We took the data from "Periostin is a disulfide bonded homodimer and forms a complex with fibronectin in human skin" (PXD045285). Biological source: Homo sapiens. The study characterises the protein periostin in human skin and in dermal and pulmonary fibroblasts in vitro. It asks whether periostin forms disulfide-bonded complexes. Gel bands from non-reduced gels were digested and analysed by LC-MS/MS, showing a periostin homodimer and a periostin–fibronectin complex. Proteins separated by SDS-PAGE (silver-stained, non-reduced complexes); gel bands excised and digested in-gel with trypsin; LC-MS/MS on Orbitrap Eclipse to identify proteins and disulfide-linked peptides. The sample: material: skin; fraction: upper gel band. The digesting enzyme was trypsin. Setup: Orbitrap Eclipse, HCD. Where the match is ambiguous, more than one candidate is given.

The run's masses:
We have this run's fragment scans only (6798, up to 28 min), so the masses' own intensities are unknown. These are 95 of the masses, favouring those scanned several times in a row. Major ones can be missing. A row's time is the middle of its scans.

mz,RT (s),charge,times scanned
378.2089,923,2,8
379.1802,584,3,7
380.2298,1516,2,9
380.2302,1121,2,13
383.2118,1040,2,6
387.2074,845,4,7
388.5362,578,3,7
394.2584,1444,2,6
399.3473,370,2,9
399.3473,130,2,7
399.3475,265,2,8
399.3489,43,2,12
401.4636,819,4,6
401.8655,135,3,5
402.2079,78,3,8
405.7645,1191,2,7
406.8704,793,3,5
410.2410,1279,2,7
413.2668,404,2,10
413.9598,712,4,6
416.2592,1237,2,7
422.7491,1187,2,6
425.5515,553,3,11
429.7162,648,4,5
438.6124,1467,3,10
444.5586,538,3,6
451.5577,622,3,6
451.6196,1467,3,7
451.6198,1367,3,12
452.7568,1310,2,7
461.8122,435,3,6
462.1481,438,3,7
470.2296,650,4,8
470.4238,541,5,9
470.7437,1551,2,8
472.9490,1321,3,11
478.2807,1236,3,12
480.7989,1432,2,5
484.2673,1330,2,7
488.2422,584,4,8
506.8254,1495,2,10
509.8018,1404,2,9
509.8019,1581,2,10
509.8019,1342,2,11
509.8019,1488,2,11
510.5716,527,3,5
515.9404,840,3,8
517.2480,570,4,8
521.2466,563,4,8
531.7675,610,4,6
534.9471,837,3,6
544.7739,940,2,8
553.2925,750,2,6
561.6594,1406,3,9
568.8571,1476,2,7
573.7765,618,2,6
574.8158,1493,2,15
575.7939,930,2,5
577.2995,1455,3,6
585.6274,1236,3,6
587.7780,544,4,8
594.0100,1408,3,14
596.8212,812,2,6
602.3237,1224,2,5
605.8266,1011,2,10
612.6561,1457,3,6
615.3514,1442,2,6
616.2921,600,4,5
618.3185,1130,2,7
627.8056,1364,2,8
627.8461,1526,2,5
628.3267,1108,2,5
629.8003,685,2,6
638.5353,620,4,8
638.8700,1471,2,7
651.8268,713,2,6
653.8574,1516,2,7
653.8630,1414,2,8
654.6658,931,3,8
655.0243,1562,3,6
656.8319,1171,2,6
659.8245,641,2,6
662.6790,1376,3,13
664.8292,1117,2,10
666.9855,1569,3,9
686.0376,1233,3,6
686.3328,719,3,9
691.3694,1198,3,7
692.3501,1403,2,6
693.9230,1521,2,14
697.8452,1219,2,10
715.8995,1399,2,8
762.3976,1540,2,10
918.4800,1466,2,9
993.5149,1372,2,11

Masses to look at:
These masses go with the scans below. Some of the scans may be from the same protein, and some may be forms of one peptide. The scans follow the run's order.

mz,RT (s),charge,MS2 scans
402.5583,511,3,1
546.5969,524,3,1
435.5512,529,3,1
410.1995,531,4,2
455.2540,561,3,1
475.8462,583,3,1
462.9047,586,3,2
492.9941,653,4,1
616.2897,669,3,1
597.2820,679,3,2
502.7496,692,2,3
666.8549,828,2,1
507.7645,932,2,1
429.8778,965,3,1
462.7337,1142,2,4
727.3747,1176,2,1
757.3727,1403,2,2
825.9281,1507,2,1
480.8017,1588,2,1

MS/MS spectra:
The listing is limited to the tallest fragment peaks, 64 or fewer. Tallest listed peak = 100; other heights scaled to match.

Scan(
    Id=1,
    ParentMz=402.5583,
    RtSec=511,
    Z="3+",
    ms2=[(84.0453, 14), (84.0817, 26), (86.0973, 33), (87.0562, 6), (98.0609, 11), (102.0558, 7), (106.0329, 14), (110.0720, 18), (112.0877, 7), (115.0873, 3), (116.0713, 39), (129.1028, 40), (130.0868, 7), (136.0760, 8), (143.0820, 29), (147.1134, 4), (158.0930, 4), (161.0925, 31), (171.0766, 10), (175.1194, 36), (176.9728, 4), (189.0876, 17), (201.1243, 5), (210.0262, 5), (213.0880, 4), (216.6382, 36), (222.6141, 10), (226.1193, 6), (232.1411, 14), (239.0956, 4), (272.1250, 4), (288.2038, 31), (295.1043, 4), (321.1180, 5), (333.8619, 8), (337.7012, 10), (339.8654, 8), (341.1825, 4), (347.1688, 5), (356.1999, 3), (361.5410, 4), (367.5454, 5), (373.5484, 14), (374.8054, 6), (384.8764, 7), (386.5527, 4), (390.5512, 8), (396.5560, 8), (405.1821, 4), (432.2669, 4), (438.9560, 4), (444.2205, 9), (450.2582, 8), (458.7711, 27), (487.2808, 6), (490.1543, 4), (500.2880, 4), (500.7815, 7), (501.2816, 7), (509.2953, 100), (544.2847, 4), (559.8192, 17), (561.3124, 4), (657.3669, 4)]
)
Peptide matches:
- STTNKLETRR (confidence 0.99)
Peak assignments: 175.1194 y_1 +R; 432.2669 y_3 +TR; 216.6382 y_3^2+; 561.3124 y_4 +E; 337.7012 y_5^2+ +L; 458.7711 y_7^2+ +NK; 509.2953 y_8^2+ +T; 339.8654 y_8^3+; 559.8192 y_9^2+ +T; 373.5484 y_9^3+; 189.0876 b_2 +ST; 158.0930 y_1-17; 544.2847 y_4-17; 657.3669 y_5-17; 450.2582 y_7-17^2+; 500.2880 y_8-18^2+; 500.7815 y_8-17^2+; 171.0766 b_2-18; 272.1250 b_3-18; 161.0925 a_2; 396.5560 precursor-18^3+; 84.0453 E-18 immonium; 84.0817 K-17 immonium; 86.0973 L/I immonium; 87.0562 N immonium; 102.0558 E immonium; 112.0877 R-17 immonium; 501.2816 y_8-17^2+ iso1

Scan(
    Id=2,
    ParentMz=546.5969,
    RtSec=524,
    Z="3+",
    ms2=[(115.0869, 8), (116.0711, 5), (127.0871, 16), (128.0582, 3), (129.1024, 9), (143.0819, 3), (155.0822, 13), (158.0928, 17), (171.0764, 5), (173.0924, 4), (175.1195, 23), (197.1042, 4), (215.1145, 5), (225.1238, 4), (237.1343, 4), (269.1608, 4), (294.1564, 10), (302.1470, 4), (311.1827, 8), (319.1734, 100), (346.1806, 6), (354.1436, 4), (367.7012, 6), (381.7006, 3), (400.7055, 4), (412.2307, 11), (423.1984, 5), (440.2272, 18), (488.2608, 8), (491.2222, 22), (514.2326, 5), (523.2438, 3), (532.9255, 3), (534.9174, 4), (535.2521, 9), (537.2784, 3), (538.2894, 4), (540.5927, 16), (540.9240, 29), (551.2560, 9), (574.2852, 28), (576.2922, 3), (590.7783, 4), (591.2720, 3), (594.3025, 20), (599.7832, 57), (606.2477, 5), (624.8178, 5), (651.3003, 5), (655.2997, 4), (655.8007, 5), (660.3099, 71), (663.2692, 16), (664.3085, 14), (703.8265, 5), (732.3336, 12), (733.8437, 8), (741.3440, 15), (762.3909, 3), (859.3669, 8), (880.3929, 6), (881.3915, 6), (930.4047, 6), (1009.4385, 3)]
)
Peptide matches:
- GPREPGPAGRGDGDSGR (confidence 0.99)
Peak assignments: 175.1195 y_1 +R; 319.1734 y_3 +SG; 491.2222 y_5 +GD; 606.2477 y_6 +D; 663.2692 y_7 +G; 551.2560 y_12^2+; 599.7832 y_13^2+ +P; 664.3085 y_14^2+ +E; 155.0822 b_2 +GP; 311.1827 b_3 +R; 440.2272 b_4 +E; 537.2784 b_5 +P; 594.3025 b_6 +G; 346.1806 b_7^2+ +P; 762.3909 b_8 +A; 381.7006 b_8^2+; 488.2608 b_10^2+ +GR; 574.2852 b_12^2+ +GD; 660.3099 b_14^2+ +GD; 703.8265 b_15^2+ +S; 732.3336 b_16^2+ +G; 158.0928 y_1-17; 215.1145 y_2-17; 302.1470 y_3-17; 859.3669 y_9-17; 930.4047 y_10-17; 514.2326 y_11-17^2+; 590.7783 y_13-18^2+; 591.2720 y_13-17^2+; 655.2997 y_14-18^2+; 733.8437 y_15-17^2+; 294.1564 b_3-17; 423.1984 b_4-17; 576.2922 b_6-18; 651.3003 b_14-18^2+; 127.0871 a_2; 412.2307 a_4; 540.5927 precursor-18^3+; 540.9240 precursor-17^3+; 655.8007 y_14-18^2+ iso1

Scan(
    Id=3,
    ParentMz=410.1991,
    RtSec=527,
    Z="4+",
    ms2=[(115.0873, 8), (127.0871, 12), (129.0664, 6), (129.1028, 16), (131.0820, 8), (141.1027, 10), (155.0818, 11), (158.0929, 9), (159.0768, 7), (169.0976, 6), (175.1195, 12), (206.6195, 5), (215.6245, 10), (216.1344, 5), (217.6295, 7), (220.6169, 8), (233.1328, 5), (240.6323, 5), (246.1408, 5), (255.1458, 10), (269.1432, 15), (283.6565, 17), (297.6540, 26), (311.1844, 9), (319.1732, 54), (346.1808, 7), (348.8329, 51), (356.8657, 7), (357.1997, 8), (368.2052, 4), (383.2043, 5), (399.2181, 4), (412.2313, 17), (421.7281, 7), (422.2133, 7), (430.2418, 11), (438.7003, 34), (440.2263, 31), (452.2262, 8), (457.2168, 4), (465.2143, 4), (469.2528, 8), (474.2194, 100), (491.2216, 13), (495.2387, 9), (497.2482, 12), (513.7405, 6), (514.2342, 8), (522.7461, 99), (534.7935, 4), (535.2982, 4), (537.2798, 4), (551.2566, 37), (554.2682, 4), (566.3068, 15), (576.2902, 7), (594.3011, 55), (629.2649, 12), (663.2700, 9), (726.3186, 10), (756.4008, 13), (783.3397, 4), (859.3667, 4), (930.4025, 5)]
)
Same neutral mass as scan 2, at another charge and at about the same time. Recurring here: scan 2's b_5, b_6, b_7^2+, y_1, y_3, y_5, y_7 and y_12^2+.
Peptide matches:
- GPREPGPAGRGDGDSGR (confidence 0.99)
Peak assignments: 175.1195 y_1 +R; 319.1732 y_3 +SG; 491.2216 y_5 +GD; 663.2700 y_7 +GD; 438.7003 y_9^2+ +GR; 474.2194 y_10^2+ +A; 522.7461 y_11^2+ +P; 348.8329 y_11^3+; 551.2566 y_12^2+ +G; 495.2387 y_15^3+ +REP; 155.0818 b_2 +GP; 311.1844 b_3 +R; 440.2263 b_4 +E; 220.6169 b_4^2+; 537.2798 b_5 +P; 269.1432 b_5^2+; 594.3011 b_6 +G; 297.6540 b_6^2+; 346.1808 b_7^2+ +P; 158.0929 y_1-17; 859.3667 y_9-17; 930.4025 y_10-17; 465.2143 y_10-18^2+; 513.7405 y_11-18^2+; 514.2342 y_11-17^2+; 422.2133 b_4-18; 576.2902 b_6-18; 127.0871 a_2; 412.2313 a_4; 566.3068 a_6; 129.0664 int AG; 141.1027 int PA-28; 169.0976 int PA; 383.2043 int PRE; 554.2682 int PAGRGD

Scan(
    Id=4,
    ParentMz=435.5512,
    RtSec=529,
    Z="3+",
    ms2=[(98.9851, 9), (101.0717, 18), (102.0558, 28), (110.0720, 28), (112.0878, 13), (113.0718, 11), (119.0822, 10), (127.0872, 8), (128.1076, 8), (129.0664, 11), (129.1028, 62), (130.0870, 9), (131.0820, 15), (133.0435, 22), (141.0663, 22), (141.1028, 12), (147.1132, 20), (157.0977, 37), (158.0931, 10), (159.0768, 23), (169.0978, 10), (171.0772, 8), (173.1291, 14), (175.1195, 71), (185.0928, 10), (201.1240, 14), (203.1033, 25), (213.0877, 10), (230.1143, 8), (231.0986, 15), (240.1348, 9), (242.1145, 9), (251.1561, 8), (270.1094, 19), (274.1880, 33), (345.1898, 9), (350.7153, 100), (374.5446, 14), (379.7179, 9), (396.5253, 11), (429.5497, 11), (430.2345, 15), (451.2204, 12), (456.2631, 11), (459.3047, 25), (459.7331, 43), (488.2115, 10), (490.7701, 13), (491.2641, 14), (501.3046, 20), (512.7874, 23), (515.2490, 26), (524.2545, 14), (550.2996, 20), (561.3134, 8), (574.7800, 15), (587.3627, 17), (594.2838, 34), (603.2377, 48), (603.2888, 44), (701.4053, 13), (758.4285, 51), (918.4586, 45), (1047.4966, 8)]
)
Peptide matches:
- VGTEC[+57.0215]GNQK[+57.0215]VR (confidence 0.90)
Peak assignments: 175.1195 y_1 +R; 274.1880 y_2 +V; 459.3047 y_3 +K[+57.0215]; 587.3627 y_4 +Q; 701.4053 y_5 +N; 758.4285 y_6 +G; 379.7179 y_6^2+; 918.4586 y_7 +C[+57.0215]; 459.7331 y_7^2+; 1047.4966 y_8 +E; 524.2545 y_8^2+; 574.7800 y_9^2+ +T; 603.2888 y_10^2+ +G; 157.0977 b_2 +VG; 158.0931 y_1-17; 451.2204 y_7-17^2+; 515.2490 y_8-18^2+; 594.2838 y_10-18^2+; 240.1348 b_3-18; 129.1028 a_2; 429.5497 precursor-18^3+; 131.0820 int GT-28; 141.0663 int GT-18; 159.0768 int GT; 203.1033 int TE-28; 213.0877 int TE-18; 231.0986 int TE; 101.0717 Q immonium; 102.0558 E immonium; 112.0878 R-17 immonium; 133.0435 C(cam) immonium

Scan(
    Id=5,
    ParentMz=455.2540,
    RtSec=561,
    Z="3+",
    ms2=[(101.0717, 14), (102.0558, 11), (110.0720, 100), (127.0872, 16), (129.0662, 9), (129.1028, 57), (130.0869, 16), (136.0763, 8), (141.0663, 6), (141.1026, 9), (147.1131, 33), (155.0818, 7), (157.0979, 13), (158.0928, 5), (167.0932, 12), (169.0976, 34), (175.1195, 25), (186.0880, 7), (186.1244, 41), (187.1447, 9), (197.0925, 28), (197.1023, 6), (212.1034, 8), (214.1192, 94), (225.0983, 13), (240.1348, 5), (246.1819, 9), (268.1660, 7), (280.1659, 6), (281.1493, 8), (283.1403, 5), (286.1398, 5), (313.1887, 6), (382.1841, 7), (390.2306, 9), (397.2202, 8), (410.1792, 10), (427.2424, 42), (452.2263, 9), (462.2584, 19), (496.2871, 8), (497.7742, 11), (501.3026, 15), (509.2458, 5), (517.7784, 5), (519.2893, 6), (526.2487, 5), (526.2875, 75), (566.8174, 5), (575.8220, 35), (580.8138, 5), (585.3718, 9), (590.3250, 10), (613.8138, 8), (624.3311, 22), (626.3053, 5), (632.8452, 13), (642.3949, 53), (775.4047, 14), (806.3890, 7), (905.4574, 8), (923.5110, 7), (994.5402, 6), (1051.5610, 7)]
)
Peptide matches:
- VNVGAGSHPNK[+57.0215]VK (confidence 0.60)
- VNVGAGSH[+57.0215]PNKVK (confidence 0.10)
The site of the modification is ambiguous.
Peak assignments for the first candidate: 147.1131 y_1 +K; 246.1819 y_2 +V; 642.3949 y_5 +PNK[+57.0215]; 390.2306 y_6^2+ +H; 923.5110 y_8 +GS; 462.2584 y_8^2+; 994.5402 y_9 +A; 497.7742 y_9^2+; 1051.5610 y_10 +G; 526.2875 y_10^2+; 575.8220 y_11^2+ +V; 632.8452 y_12^2+ +N; 214.1192 b_2 +VN; 313.1887 b_3 +V; 129.1028 y_1-18; 130.0869 y_1-17; 517.7784 y_10-17^2+; 566.8174 y_11-18^2+; 624.3311 y_12-17^2+; 197.0925 b_2-17; 186.1244 a_2; 101.0717 int GA-28; 129.0662 int GA; 157.0979 int VG; 186.0880 int GAG; 197.1023 int SH-28; 212.1034 int PN; 225.0983 int SH; 397.2202 int PNK[+57.0215]; 496.2871 int PNK[+57.0215]V; 110.0720 H immonium

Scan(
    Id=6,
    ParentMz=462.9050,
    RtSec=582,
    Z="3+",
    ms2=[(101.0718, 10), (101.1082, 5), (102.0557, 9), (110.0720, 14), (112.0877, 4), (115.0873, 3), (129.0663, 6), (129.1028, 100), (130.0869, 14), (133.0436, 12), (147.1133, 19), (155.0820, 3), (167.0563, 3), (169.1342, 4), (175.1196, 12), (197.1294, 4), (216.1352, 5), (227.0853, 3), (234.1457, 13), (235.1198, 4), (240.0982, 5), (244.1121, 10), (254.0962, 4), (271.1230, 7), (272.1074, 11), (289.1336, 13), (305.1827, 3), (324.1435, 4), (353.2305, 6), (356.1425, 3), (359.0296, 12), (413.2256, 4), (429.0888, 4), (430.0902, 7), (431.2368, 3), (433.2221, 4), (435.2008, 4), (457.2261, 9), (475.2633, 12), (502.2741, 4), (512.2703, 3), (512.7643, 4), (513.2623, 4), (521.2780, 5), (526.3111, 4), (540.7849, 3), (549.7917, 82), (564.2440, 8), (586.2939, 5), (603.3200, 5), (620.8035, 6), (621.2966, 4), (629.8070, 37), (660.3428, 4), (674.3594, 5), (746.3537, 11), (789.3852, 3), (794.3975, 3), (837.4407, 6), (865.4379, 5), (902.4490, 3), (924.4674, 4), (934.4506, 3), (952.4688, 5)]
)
Peptide matches:
- KC[+57.0215]PVRPPSC[+57.0215]ASK (confidence 0.99)
Peak assignments: 147.1133 y_1 +K; 234.1457 y_2 +S; 305.1827 y_3 +A; 746.3537 y_7; 902.4490 y_8 +R; 549.7917 y_10^2+ +PV; 629.8070 y_11^2+ +C[+57.0215]; 289.1336 b_2 +KC[+57.0215]; 620.8035 b_11^2+; 129.1028 y_1-18; 130.0869 y_1-17; 216.1352 y_2-18; 540.7849 y_10-18^2+; 621.2966 y_11-17^2+; 271.1230 b_2-18; 272.1074 b_2-17; 101.1082 a_1; 457.2261 precursor-17^3+; 169.1342 int PV-28; 197.1294 int PV; 353.2305 int PVR; 513.2623 int C[+57.0215]PVR; 112.0877 R-17 immonium; 133.0436 C(cam) immonium
Probable co-eluting peptide: HPEAEM[+15.9949]AQNSVR, 3+, precursor 462.21. Ions: 175.1196 y_1; 235.1198 b_2; 435.2008 b_4; 475.2633 y_4; 564.2440 b_5; 603.3200 y_5; 674.3594 y_6

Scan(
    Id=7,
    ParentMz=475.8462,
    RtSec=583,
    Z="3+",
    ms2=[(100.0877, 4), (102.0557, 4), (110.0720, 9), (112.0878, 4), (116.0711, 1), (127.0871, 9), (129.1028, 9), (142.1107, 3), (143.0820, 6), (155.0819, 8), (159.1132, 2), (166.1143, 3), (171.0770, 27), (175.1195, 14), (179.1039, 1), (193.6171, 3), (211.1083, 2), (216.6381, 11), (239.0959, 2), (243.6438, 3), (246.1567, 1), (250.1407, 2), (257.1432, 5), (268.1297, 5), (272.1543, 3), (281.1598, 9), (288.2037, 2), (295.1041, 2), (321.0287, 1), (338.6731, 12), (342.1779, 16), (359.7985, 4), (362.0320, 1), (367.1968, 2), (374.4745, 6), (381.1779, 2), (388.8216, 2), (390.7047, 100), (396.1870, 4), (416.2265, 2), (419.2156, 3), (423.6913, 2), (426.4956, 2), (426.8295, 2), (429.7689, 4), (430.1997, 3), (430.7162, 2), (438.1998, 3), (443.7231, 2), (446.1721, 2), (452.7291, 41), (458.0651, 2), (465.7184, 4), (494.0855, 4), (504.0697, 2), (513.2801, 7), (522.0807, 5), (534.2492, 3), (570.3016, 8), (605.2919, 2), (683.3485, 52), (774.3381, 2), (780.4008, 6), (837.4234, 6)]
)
Peptide matches: unidentified

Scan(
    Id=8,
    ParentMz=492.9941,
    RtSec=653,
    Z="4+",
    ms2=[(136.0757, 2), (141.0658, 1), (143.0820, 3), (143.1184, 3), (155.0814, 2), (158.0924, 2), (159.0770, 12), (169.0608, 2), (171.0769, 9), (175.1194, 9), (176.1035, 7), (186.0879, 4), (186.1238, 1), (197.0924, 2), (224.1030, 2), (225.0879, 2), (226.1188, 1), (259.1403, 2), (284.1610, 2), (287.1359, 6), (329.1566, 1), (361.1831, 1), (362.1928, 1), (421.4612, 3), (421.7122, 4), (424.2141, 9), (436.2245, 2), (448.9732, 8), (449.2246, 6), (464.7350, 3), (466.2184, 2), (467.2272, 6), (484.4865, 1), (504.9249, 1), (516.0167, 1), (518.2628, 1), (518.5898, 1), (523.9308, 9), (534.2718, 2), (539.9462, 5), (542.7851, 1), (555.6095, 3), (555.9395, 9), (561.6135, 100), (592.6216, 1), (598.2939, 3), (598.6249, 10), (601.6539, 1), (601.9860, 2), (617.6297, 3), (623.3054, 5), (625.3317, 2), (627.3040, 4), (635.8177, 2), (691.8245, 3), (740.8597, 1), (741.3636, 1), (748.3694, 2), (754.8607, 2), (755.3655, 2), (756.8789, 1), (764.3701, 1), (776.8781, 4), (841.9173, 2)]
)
Peptide matches:
- TGQP[+15.9949]GLEGERGPP[+15.9949]GSRGER (confidence 0.60)
- TGQP[+15.9949]GLEGERGP[+15.9949]PGSRGER (confidence 0.10)
The site of the modification is ambiguous.
Peak assignments for the first candidate: 175.1194 y_1 +R; 361.1831 y_3 +GE; 436.2245 y_8^2+; 464.7350 y_9^2+ +G; 542.7851 y_10^2+ +R; 362.1928 y_10^3+; 635.8177 y_12^2+ +GE; 424.2141 y_12^3+; 467.2272 y_13^3+ +E; 756.8789 y_14^2+ +L; 504.9249 y_14^3+; 523.9308 y_15^3+ +G; 841.9173 y_16^2+ +P[+15.9949]; 561.6135 y_16^3+; 421.4612 y_16^4+; 623.3054 y_18^3+ +GQ; 159.0770 b_2 +TG; 287.1359 b_3 +Q; 598.2939 b_12^2+; 555.9395 b_17^3+; 158.0924 y_1-17; 534.2718 y_10-17^2+; 627.3040 y_12-17^2+; 691.8245 y_13-17^2+; 748.3694 y_14-17^2+; 776.8781 y_15-17^2+; 141.0658 b_2-18; 259.1403 a_3; 143.0820 int P[+15.9949]G-28; 155.0814 int GP; 171.0769 int P[+15.9949]G; 186.0879 int GQ; 284.1610 int P[+15.9949]GL; 421.7122 y_16^4+ iso1

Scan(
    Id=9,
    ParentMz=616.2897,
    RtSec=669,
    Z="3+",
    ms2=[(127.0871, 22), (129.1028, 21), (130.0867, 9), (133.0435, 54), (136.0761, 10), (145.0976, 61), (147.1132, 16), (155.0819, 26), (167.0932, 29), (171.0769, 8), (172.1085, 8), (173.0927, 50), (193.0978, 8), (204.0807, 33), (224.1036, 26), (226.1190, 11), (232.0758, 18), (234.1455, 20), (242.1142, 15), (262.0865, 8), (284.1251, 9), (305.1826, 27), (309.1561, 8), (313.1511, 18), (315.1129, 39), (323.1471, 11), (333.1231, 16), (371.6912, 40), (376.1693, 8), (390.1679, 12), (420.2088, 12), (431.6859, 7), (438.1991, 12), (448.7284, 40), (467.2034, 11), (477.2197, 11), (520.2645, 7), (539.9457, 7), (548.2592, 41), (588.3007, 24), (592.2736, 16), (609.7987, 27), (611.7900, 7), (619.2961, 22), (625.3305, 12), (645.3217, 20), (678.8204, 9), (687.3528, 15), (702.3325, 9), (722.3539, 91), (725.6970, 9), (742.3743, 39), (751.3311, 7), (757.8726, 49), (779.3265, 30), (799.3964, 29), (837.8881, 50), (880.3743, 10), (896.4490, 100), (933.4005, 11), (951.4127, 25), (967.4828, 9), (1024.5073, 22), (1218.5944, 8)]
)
Peptide matches:
- ATC[+57.0215]APQH[+57.0215]GAPGPGPADASK (confidence 0.90)
Peak assignments: 147.1132 y_1 +K; 234.1455 y_2 +S; 305.1826 y_3 +A; 420.2088 y_4 +D; 588.3007 y_6 +PA; 645.3217 y_7 +G; 742.3743 y_8 +P; 371.6912 y_8^2+; 799.3964 y_9 +G; 896.4490 y_10 +P; 448.7284 y_10^2+; 967.4828 y_11 +A; 1024.5073 y_12 +G; 1218.5944 y_13 +H[+57.0215]; 609.7987 y_13^2+; 722.3539 y_15^2+ +PQ; 757.8726 y_16^2+ +A; 837.8881 y_17^2+ +C[+57.0215]; 173.0927 b_2 +AT; 333.1231 b_3 +C[+57.0215]; 880.3743 b_8; 951.4127 b_9 +A; 129.1028 y_1-18; 130.0867 y_1-17; 155.0819 b_2-18; 315.1129 b_3-18; 431.6859 b_8-18^2+; 933.4005 b_9-18; 467.2034 b_9-18^2+; 145.0976 a_2; 204.0807 int C[+57.0215]A-28; 226.1190 int PQ; 232.0758 int C[+57.0215]A; 262.0865 int TC[+57.0215]; 284.1251 int PAD; 309.1561 int PGPG; 323.1471 int QH[+57.0215]; 438.1991 int PGPAD; 477.2197 int PQH[+57.0215]G; 548.2592 int PQH[+57.0215]GA; 133.0435 C(cam) immonium

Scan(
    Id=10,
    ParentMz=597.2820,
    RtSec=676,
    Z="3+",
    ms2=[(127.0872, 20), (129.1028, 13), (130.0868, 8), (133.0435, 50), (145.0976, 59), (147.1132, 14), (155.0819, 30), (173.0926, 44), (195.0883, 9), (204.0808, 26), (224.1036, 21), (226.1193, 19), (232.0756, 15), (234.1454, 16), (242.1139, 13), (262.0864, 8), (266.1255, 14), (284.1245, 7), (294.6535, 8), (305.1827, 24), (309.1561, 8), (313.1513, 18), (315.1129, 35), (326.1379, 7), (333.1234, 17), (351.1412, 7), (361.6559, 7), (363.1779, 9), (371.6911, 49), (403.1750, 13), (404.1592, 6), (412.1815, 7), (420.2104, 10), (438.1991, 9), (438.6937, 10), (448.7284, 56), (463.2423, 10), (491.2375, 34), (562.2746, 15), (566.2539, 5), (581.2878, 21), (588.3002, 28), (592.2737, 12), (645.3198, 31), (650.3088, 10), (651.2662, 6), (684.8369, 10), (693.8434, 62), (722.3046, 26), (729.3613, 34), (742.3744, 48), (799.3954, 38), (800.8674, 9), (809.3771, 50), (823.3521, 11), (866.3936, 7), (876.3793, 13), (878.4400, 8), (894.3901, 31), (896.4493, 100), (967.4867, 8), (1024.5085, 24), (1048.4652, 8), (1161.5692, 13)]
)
Compared with scan 9, this peptide measures about 57.02 Da lighter. Shared peaks include scan 9's y_7, y_8, y_8^2+, y_9, y_10, y_10^2+, y_11 and y_12. Moved by the same mass, divided by the ion's charge: scan 9's b_8 to 823.3521, b_9 to 894.3901, y_13 to 1161.5692, y_13^2+ to 581.2878, y_15^2+ to 693.8434.
Peptide matches:
- ATC[+57.0215]APQHGAPGPGPADASK (confidence 0.99)
Peak assignments: 147.1132 y_1 +K; 234.1454 y_2 +S; 305.1827 y_3 +A; 420.2104 y_4 +D; 588.3002 y_6 +PA; 294.6535 y_6^2+; 645.3198 y_7 +G; 742.3744 y_8 +P; 371.6911 y_8^2+; 799.3954 y_9 +G; 896.4493 y_10 +P; 448.7284 y_10^2+; 967.4867 y_11 +A; 1024.5085 y_12 +G; 1161.5692 y_13 +H; 581.2878 y_13^2+; 693.8434 y_15^2+ +PQ; 729.3613 y_16^2+ +A; 809.3771 y_17^2+ +C[+57.0215]; 173.0926 b_2 +AT; 333.1234 b_3 +C[+57.0215]; 404.1592 b_4 +A; 823.3521 b_8; 412.1815 b_8^2+; 894.3901 b_9 +A; 1048.4652 b_11 +PG; 129.1028 y_1-18; 130.0868 y_1-17; 363.1779 y_8-17^2+; 878.4400 y_10-18; 684.8369 y_15-18^2+; 800.8674 y_17-17^2+; 155.0819 b_2-18; 315.1129 b_3-18; 876.3793 b_9-18; 438.6937 b_9-18^2+; 145.0976 a_2; 866.3936 a_9; 195.0883 int HG; 204.0808 int C[+57.0215]A-28; 226.1193 int PQ; 232.0756 int C[+57.0215]A; 262.0864 int TC[+57.0215]; 266.1255 int QH; 284.1245 int PAD; 309.1561 int PGPG; 438.1991 int PGPAD; 491.2375 int PQHGA; 133.0435 C(cam) immonium

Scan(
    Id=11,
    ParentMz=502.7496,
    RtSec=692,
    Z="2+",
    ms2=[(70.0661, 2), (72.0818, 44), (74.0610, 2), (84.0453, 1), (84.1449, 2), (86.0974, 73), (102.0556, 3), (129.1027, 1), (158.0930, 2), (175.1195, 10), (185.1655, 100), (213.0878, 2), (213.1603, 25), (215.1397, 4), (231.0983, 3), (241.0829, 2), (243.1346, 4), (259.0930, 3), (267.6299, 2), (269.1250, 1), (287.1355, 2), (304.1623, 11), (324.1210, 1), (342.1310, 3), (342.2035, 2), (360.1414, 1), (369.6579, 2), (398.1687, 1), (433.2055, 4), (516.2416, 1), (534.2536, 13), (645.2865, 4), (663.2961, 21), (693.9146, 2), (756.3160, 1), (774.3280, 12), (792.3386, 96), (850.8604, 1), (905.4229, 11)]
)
Peptide matches:
- VIEETEER (confidence 0.99)
Peak assignments: 175.1195 y_1 +R; 304.1623 y_2 +E; 433.2055 y_3 +E; 534.2536 y_4 +T; 267.6299 y_4^2+; 663.2961 y_5 +E; 792.3386 y_6 +E; 905.4229 y_7 +I; 213.1603 b_2 +VI; 342.2035 b_3 +E; 158.0930 y_1-17; 287.1355 y_2-17; 516.2416 y_4-18; 645.2865 y_5-18; 774.3280 y_6-18; 185.1655 a_2; 213.0878 int ET-18; 215.1397 int IE-28; 231.0983 int ET; 241.0829 int EE-18; 243.1346 int IE; 259.0930 int EE; 342.1310 int EET-18; 360.1414 int EET; 72.0818 V immonium; 74.0610 T immonium; 84.0453 E-18 immonium; 86.0974 L/I immonium; 102.0556 E immonium

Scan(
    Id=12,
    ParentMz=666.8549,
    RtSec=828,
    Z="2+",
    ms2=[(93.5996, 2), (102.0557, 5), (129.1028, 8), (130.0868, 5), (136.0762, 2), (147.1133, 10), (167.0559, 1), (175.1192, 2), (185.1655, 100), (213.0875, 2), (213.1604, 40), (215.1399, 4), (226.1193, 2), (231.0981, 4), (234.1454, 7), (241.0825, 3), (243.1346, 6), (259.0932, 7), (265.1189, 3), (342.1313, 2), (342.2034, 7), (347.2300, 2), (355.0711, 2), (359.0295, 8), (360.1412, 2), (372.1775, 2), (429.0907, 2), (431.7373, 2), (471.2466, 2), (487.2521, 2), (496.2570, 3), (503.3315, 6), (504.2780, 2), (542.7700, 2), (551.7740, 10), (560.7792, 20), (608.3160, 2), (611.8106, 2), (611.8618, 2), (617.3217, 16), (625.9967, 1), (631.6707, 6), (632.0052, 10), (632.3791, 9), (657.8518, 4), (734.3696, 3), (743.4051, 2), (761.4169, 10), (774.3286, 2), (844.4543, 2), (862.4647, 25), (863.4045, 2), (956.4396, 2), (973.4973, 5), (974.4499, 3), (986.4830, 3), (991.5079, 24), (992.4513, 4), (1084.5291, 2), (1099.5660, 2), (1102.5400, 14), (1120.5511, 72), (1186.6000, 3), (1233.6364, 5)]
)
Compared with scan 11, the neutral mass is about 328.21 Da heavier. Recurring here: scan 11's b_2 and b_3. Shifted by that mass, divided by the ion's charge: scan 11's y_1 to 503.3315 (y_4 here), y_2 to 632.3791 (y_5 here), y_3 to 761.4169 (y_6 here), y_4 to 862.4647 (y_7 here), y_4^2+ to 431.7373 (y_7^2+ here).
Peptide matches:
- VIEETEERLSK (confidence 0.99)
Peak assignments: 147.1133 y_1 +K; 234.1454 y_2 +S; 347.2300 y_3 +L; 503.3315 y_4 +R; 632.3791 y_5 +E; 761.4169 y_6 +E; 862.4647 y_7 +T; 431.7373 y_7^2+; 991.5079 y_8 +E; 496.2570 y_8^2+; 1120.5511 y_9 +E; 560.7792 y_9^2+; 1233.6364 y_10 +I; 617.3217 y_10^2+; 213.1604 b_2 +VI; 342.2034 b_3 +E; 471.2466 b_4 +E; 986.4830 b_8; 1099.5660 b_9 +L; 1186.6000 b_10 +S; 129.1028 y_1-18; 130.0868 y_1-17; 743.4051 y_6-18; 844.4543 y_7-18; 973.4973 y_8-18; 487.2521 y_8-18^2+; 1102.5400 y_9-18; 551.7740 y_9-18^2+; 608.3160 y_10-18^2+; 185.1655 a_2; 657.8518 precursor-18^2+; 213.0875 int ET-18; 215.1399 int IE-28; 231.0981 int ET; 241.0825 int EE-18; 243.1346 int IE; 259.0932 int EE; 342.1313 int EET-18; 360.1412 int EET; 372.1775 int IEE; 102.0557 E immonium

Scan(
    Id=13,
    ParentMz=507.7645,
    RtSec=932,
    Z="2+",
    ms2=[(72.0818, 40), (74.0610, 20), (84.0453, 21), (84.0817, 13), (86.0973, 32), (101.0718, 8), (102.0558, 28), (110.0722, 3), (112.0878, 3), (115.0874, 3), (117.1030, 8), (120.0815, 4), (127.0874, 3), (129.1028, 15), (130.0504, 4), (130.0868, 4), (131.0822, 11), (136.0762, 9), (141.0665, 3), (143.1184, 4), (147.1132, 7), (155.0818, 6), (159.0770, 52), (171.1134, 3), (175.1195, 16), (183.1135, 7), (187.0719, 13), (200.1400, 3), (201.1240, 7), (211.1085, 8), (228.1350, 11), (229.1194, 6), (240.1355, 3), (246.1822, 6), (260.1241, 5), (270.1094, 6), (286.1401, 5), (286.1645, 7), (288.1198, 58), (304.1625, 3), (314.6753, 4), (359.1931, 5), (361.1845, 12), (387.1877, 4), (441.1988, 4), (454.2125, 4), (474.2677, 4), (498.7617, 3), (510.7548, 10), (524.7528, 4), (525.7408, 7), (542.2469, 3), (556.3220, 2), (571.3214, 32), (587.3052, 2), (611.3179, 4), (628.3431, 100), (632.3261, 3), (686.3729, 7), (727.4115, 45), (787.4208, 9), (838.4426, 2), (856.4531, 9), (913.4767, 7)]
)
Peptide matches:
- TGEVGPLGER (confidence 0.99)
Peak assignments: 175.1195 y_1 +R; 304.1625 y_2 +E; 361.1845 y_3 +G; 474.2677 y_4 +L; 571.3214 y_5 +P; 286.1645 y_5^2+; 628.3431 y_6 +G; 314.6753 y_6^2+; 727.4115 y_7 +V; 856.4531 y_8 +E; 913.4767 y_9 +G; 159.0770 b_2 +TG; 288.1198 b_3 +E; 387.1877 b_4 +V; 611.3179 y_6-17; 838.4426 y_8-18; 141.0665 b_2-18; 270.1094 b_3-18; 74.0610 a_1; 131.0822 a_2; 260.1241 a_3; 359.1931 a_4; 498.7617 precursor-18^2+; 127.0874 int GP-28; 143.1184 int LG-28; 155.0818 int GP; 171.1134 int LG; 187.0719 int GE; 201.1240 int EV-28; 211.1085 int EV-18; 229.1194 int EV; 286.1401 int GEV; 72.0818 V immonium; 84.0453 E-18 immonium; 86.0973 L/I immonium; 102.0558 E immonium; 112.0878 R-17 immonium

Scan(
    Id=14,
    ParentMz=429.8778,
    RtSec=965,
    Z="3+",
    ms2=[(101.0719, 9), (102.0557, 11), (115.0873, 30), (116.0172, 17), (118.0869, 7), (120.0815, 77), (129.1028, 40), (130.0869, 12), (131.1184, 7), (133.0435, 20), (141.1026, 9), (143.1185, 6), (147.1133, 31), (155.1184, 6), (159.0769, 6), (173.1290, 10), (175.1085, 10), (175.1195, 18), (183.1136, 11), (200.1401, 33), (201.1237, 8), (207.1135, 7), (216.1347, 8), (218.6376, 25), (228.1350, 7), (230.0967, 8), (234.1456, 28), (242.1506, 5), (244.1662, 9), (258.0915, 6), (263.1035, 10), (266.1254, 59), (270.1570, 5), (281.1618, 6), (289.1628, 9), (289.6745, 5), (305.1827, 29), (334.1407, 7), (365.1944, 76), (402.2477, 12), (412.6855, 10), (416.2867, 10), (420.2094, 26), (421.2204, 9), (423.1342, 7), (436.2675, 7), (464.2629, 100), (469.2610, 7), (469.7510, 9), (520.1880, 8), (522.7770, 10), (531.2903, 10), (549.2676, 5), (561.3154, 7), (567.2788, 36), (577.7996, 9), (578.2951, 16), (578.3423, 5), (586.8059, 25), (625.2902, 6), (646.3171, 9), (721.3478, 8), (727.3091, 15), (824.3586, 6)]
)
Peptide matches:
- [+57.0215]-AHVVPC[+57.0215]FDASK (confidence 0.40)
- AH[+57.0215]VVPC[+57.0215]FDASK (confidence 0.35)
The site of the modification is ambiguous.
Peak assignments for the first candidate: 147.1133 y_1 +K; 234.1456 y_2 +S; 305.1827 y_3 +A; 420.2094 y_4 +D; 567.2788 y_5 +F; 727.3091 y_6 +C[+57.0215]; 824.3586 y_7 +P; 412.6855 y_7^2+; 266.1254 b_2 +[+57.0215]-AH; 365.1944 b_3 +V; 464.2629 b_4 +V; 561.3154 b_5 +P; 281.1618 b_5^2+; 721.3478 b_6 +C[+57.0215]; 129.1028 y_1-18; 130.0869 y_1-17; 216.1347 y_2-18; 549.2676 y_5-18; 101.0719 a_1; 436.2675 a_4; 159.0769 int AS; 230.0967 int PC[+57.0215]-28; 258.0915 int PC[+57.0215]; 263.1035 int FD; 334.1407 int FDA; 423.1342 int C[+57.0215]FD; 520.1880 int PC[+57.0215]FD; 120.0815 F immonium; 133.0435 C(cam) immonium

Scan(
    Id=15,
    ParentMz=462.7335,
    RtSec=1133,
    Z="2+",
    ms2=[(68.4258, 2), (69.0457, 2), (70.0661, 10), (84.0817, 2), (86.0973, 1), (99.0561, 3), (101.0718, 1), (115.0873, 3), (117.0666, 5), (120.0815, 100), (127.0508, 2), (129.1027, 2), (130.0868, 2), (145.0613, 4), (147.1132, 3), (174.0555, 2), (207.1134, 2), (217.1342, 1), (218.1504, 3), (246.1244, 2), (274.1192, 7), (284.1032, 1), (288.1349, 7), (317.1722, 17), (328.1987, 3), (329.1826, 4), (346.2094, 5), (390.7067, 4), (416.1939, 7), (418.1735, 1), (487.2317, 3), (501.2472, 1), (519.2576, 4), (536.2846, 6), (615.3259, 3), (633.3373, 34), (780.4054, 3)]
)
Peptide matches: unassigned

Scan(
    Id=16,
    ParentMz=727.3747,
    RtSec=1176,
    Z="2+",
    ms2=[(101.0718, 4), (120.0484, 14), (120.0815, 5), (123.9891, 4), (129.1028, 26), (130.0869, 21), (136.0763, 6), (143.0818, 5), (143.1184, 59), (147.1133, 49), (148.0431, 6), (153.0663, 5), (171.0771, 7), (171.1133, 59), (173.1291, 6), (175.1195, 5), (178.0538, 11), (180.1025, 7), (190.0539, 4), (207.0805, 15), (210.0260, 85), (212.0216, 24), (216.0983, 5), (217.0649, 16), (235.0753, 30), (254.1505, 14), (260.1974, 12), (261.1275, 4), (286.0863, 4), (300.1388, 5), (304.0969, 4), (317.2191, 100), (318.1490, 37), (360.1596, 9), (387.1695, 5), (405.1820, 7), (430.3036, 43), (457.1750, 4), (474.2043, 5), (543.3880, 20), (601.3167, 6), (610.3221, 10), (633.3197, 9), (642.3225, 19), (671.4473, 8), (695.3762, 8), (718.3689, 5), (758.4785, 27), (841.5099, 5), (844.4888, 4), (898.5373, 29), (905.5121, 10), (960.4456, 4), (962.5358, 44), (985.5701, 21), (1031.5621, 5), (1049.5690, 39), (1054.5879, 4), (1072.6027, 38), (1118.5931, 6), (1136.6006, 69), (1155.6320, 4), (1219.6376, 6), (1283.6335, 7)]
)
Peptide matches:
- GLM[+15.9949]SSGM[+15.9949]SQLIGLK (confidence 0.99)
Peak assignments: 147.1133 y_1 +K; 260.1974 y_2 +L; 317.2191 y_3 +G; 430.3036 y_4 +I; 543.3880 y_5 +L; 671.4473 y_6 +Q; 758.4785 y_7 +S; 905.5121 y_8 +M[+15.9949]; 962.5358 y_9 +G; 1049.5690 y_10 +S; 1136.6006 y_11 +S; 1283.6335 y_12 +M[+15.9949]; 642.3225 y_12^2+; 171.1133 b_2 +GL; 318.1490 b_3 +M[+15.9949]; 405.1820 b_4 +S; 129.1028 y_1-18; 130.0869 y_1-17; 898.5373 y_9-64; 985.5701 y_10-64; 1031.5621 y_10-18; 1072.6027 y_11-64; 1118.5931 y_11-18; 1219.6376 y_12-64; 610.3221 y_12-64^2+; 633.3197 y_12-18^2+; 254.1505 b_3-64; 300.1388 b_3-18; 387.1695 b_4-18; 474.2043 b_5-18; 960.4456 b_10-64; 143.1184 a_2; 695.3762 precursor-64^2+; 718.3689 precursor-18^2+; 207.0805 int M[+15.9949]S-28; 216.0983 int SQ; 217.0649 int M[+15.9949]S-18; 235.0753 int M[+15.9949]S; 261.1275 int LM[+15.9949]; 101.0718 Q immonium

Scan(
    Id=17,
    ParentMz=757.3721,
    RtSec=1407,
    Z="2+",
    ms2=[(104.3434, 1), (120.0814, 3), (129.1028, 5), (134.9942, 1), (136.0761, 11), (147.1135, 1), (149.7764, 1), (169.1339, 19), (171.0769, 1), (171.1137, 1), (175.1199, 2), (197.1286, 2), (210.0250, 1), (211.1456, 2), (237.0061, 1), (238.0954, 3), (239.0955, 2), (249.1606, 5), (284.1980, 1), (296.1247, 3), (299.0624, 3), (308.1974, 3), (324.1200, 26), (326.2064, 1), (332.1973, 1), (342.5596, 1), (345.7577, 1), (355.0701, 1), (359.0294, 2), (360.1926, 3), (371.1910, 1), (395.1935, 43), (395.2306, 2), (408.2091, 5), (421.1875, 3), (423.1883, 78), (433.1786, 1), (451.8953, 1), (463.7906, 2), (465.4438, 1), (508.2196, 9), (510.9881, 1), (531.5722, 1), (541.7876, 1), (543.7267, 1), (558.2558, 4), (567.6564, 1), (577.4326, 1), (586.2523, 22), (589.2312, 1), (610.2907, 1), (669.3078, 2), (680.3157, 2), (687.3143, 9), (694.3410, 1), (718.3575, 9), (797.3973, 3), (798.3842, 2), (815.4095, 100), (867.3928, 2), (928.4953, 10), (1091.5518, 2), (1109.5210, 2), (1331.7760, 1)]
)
Peptide matches:
- [-17.0265]-QDPVYIPPISC[+57.0215]NK (confidence 0.99)
Peak assignments: 147.1135 y_1 +K; 421.1875 y_3 +C[+57.0215]N; 508.2196 y_4 +S; 718.3575 y_6 +PI; 815.4095 y_7 +P; 408.2091 y_7^2+; 928.4953 y_8 +I; 1091.5518 y_9 +Y; 324.1200 b_3 +[-17.0265]-QDP; 423.1883 b_4 +V; 586.2523 b_5 +Y; 129.1028 y_1-18; 797.3973 y_7-18; 798.3842 y_7-17; 296.1247 a_3; 395.1935 a_4; 558.2558 a_5; 169.1339 int PV-28; 197.1286 int PV; 211.1456 int IP; 308.1974 int IPP; 360.1926 int PVY; 395.2306 int PPIS; 669.3078 int PPISC[+57.0215]N; 136.0761 Y immonium

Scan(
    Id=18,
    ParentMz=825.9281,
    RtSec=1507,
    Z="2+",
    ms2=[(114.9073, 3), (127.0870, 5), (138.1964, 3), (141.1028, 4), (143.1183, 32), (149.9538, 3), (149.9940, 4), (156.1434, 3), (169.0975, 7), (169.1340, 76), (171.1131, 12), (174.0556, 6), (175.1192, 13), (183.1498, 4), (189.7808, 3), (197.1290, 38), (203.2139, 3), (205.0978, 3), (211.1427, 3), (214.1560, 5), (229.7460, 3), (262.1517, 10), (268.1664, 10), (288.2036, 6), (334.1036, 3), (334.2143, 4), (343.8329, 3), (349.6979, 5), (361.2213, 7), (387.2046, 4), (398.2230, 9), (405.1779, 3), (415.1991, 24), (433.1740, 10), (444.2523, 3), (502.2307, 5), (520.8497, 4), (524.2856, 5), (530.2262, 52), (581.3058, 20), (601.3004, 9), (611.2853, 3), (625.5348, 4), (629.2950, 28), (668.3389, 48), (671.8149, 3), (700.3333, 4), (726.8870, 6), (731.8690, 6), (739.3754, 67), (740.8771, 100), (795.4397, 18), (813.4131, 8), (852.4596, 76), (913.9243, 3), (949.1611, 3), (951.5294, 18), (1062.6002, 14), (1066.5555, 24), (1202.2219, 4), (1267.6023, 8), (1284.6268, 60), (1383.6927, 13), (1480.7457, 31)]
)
Peptide matches:
- AVPVW[+31.9898]DVLASGYVSR (confidence 0.90)
Peak assignments: 175.1192 y_1 +R; 262.1517 y_2 +S; 361.2213 y_3 +V; 524.2856 y_4 +Y; 581.3058 y_5 +G; 668.3389 y_6 +S; 739.3754 y_7 +A; 852.4596 y_8 +L; 951.5294 y_9 +V; 1066.5555 y_10 +D; 1284.6268 y_11 +W[+31.9898]; 1383.6927 y_12 +V; 1480.7457 y_13 +P; 740.8771 y_13^2+; 171.1131 b_2 +AV; 268.1664 b_3 +P; 700.3333 b_6 +VW[+31.9898]D; 1267.6023 y_11-17; 731.8690 y_13-18^2+; 143.1183 a_2; 169.1340 int VP-28; 197.1290 int VP; 334.1036 int W[+31.9898]D; 415.1991 int PVW[+31.9898]; 433.1740 int VW[+31.9898]D; 530.2262 int PVW[+31.9898]D; 629.2950 int PVW[+31.9898]DV

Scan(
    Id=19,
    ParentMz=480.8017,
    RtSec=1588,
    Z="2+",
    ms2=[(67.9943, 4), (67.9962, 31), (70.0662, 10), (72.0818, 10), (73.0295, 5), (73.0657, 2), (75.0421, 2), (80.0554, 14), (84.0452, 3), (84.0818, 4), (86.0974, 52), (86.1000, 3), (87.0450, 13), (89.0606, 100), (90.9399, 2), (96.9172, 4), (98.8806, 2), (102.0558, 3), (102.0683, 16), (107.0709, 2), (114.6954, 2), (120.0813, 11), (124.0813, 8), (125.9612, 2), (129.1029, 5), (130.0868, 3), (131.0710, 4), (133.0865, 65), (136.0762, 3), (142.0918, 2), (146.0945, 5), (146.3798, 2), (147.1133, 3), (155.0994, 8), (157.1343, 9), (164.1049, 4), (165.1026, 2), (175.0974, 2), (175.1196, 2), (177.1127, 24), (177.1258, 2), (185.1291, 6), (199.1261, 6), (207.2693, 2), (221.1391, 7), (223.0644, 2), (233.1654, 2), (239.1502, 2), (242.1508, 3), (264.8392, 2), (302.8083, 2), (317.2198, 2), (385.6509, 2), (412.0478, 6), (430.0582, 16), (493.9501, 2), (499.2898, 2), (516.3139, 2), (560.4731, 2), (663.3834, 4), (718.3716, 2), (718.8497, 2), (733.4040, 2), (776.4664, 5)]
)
Peptide matches: unidentified

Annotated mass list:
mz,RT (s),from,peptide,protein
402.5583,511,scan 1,STTNKLETRR,PKP1
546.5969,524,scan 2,GPREPGPAGRGDGDSGR,EPPK1
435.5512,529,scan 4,VGTEC[+57.0215]GNQK[+57.0215]VR,FLNA
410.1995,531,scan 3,GPREPGPAGRGDGDSGR,EPPK1
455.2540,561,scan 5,VNVGAGSHPNK[+57.0215]VK (uncertain),"FLNA, if the peptide is right"
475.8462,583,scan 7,not assigned,-
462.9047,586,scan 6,KC[+57.0215]PVRPPSC[+57.0215]ASK,PKP1
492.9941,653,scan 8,TGQP[+15.9949]GLEGERGPP[+15.9949]GSRGER (uncertain),"COL5A3, if the peptide is right"
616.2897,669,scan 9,ATC[+57.0215]APQH[+57.0215]GAPGPGPADASK,FLNA
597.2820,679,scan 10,ATC[+57.0215]APQHGAPGPGPADASK,FLNA
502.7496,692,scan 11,VIEETEER,EPPK1
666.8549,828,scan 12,VIEETEERLSK,EPPK1
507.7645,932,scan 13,TGEVGPLGER,COL5A3
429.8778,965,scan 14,[+57.0215]-AHVVPC[+57.0215]FDASK (only a guess),"FLNA, if the peptide is right"
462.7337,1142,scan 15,not assigned,-
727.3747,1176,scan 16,GLM[+15.9949]SSGM[+15.9949]SQLIGLK,PKP1
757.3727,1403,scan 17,[-17.0265]-QDPVYIPPISC[+57.0215]NK,PKP1
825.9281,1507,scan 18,AVPVW[+31.9898]DVLASGYVSR,EPPK1
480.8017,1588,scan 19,not assigned,-

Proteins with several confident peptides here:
- Scans 1, 6, 16 and 17: 4 peptides of Plakophilin-1 (PKP1, Q13835). These scans cover residues 198-222, 318-327 and 580-593 of its 747 residues.
- Scans 2, 3, 11, 12 and 18: 4 peptides of Epiplakin (EPPK1, P58107). These scans cover residues 2533-2547, 2594-2610 and 2697-2707 of its 5088 residues.
- Scans 4, 9 and 10: 2 peptides of Filamin-A (FLNA, P21333). These scans cover residues 570-580 and 2541-2559 of its 2647 residues. Scans 5 and 14 may belong here too.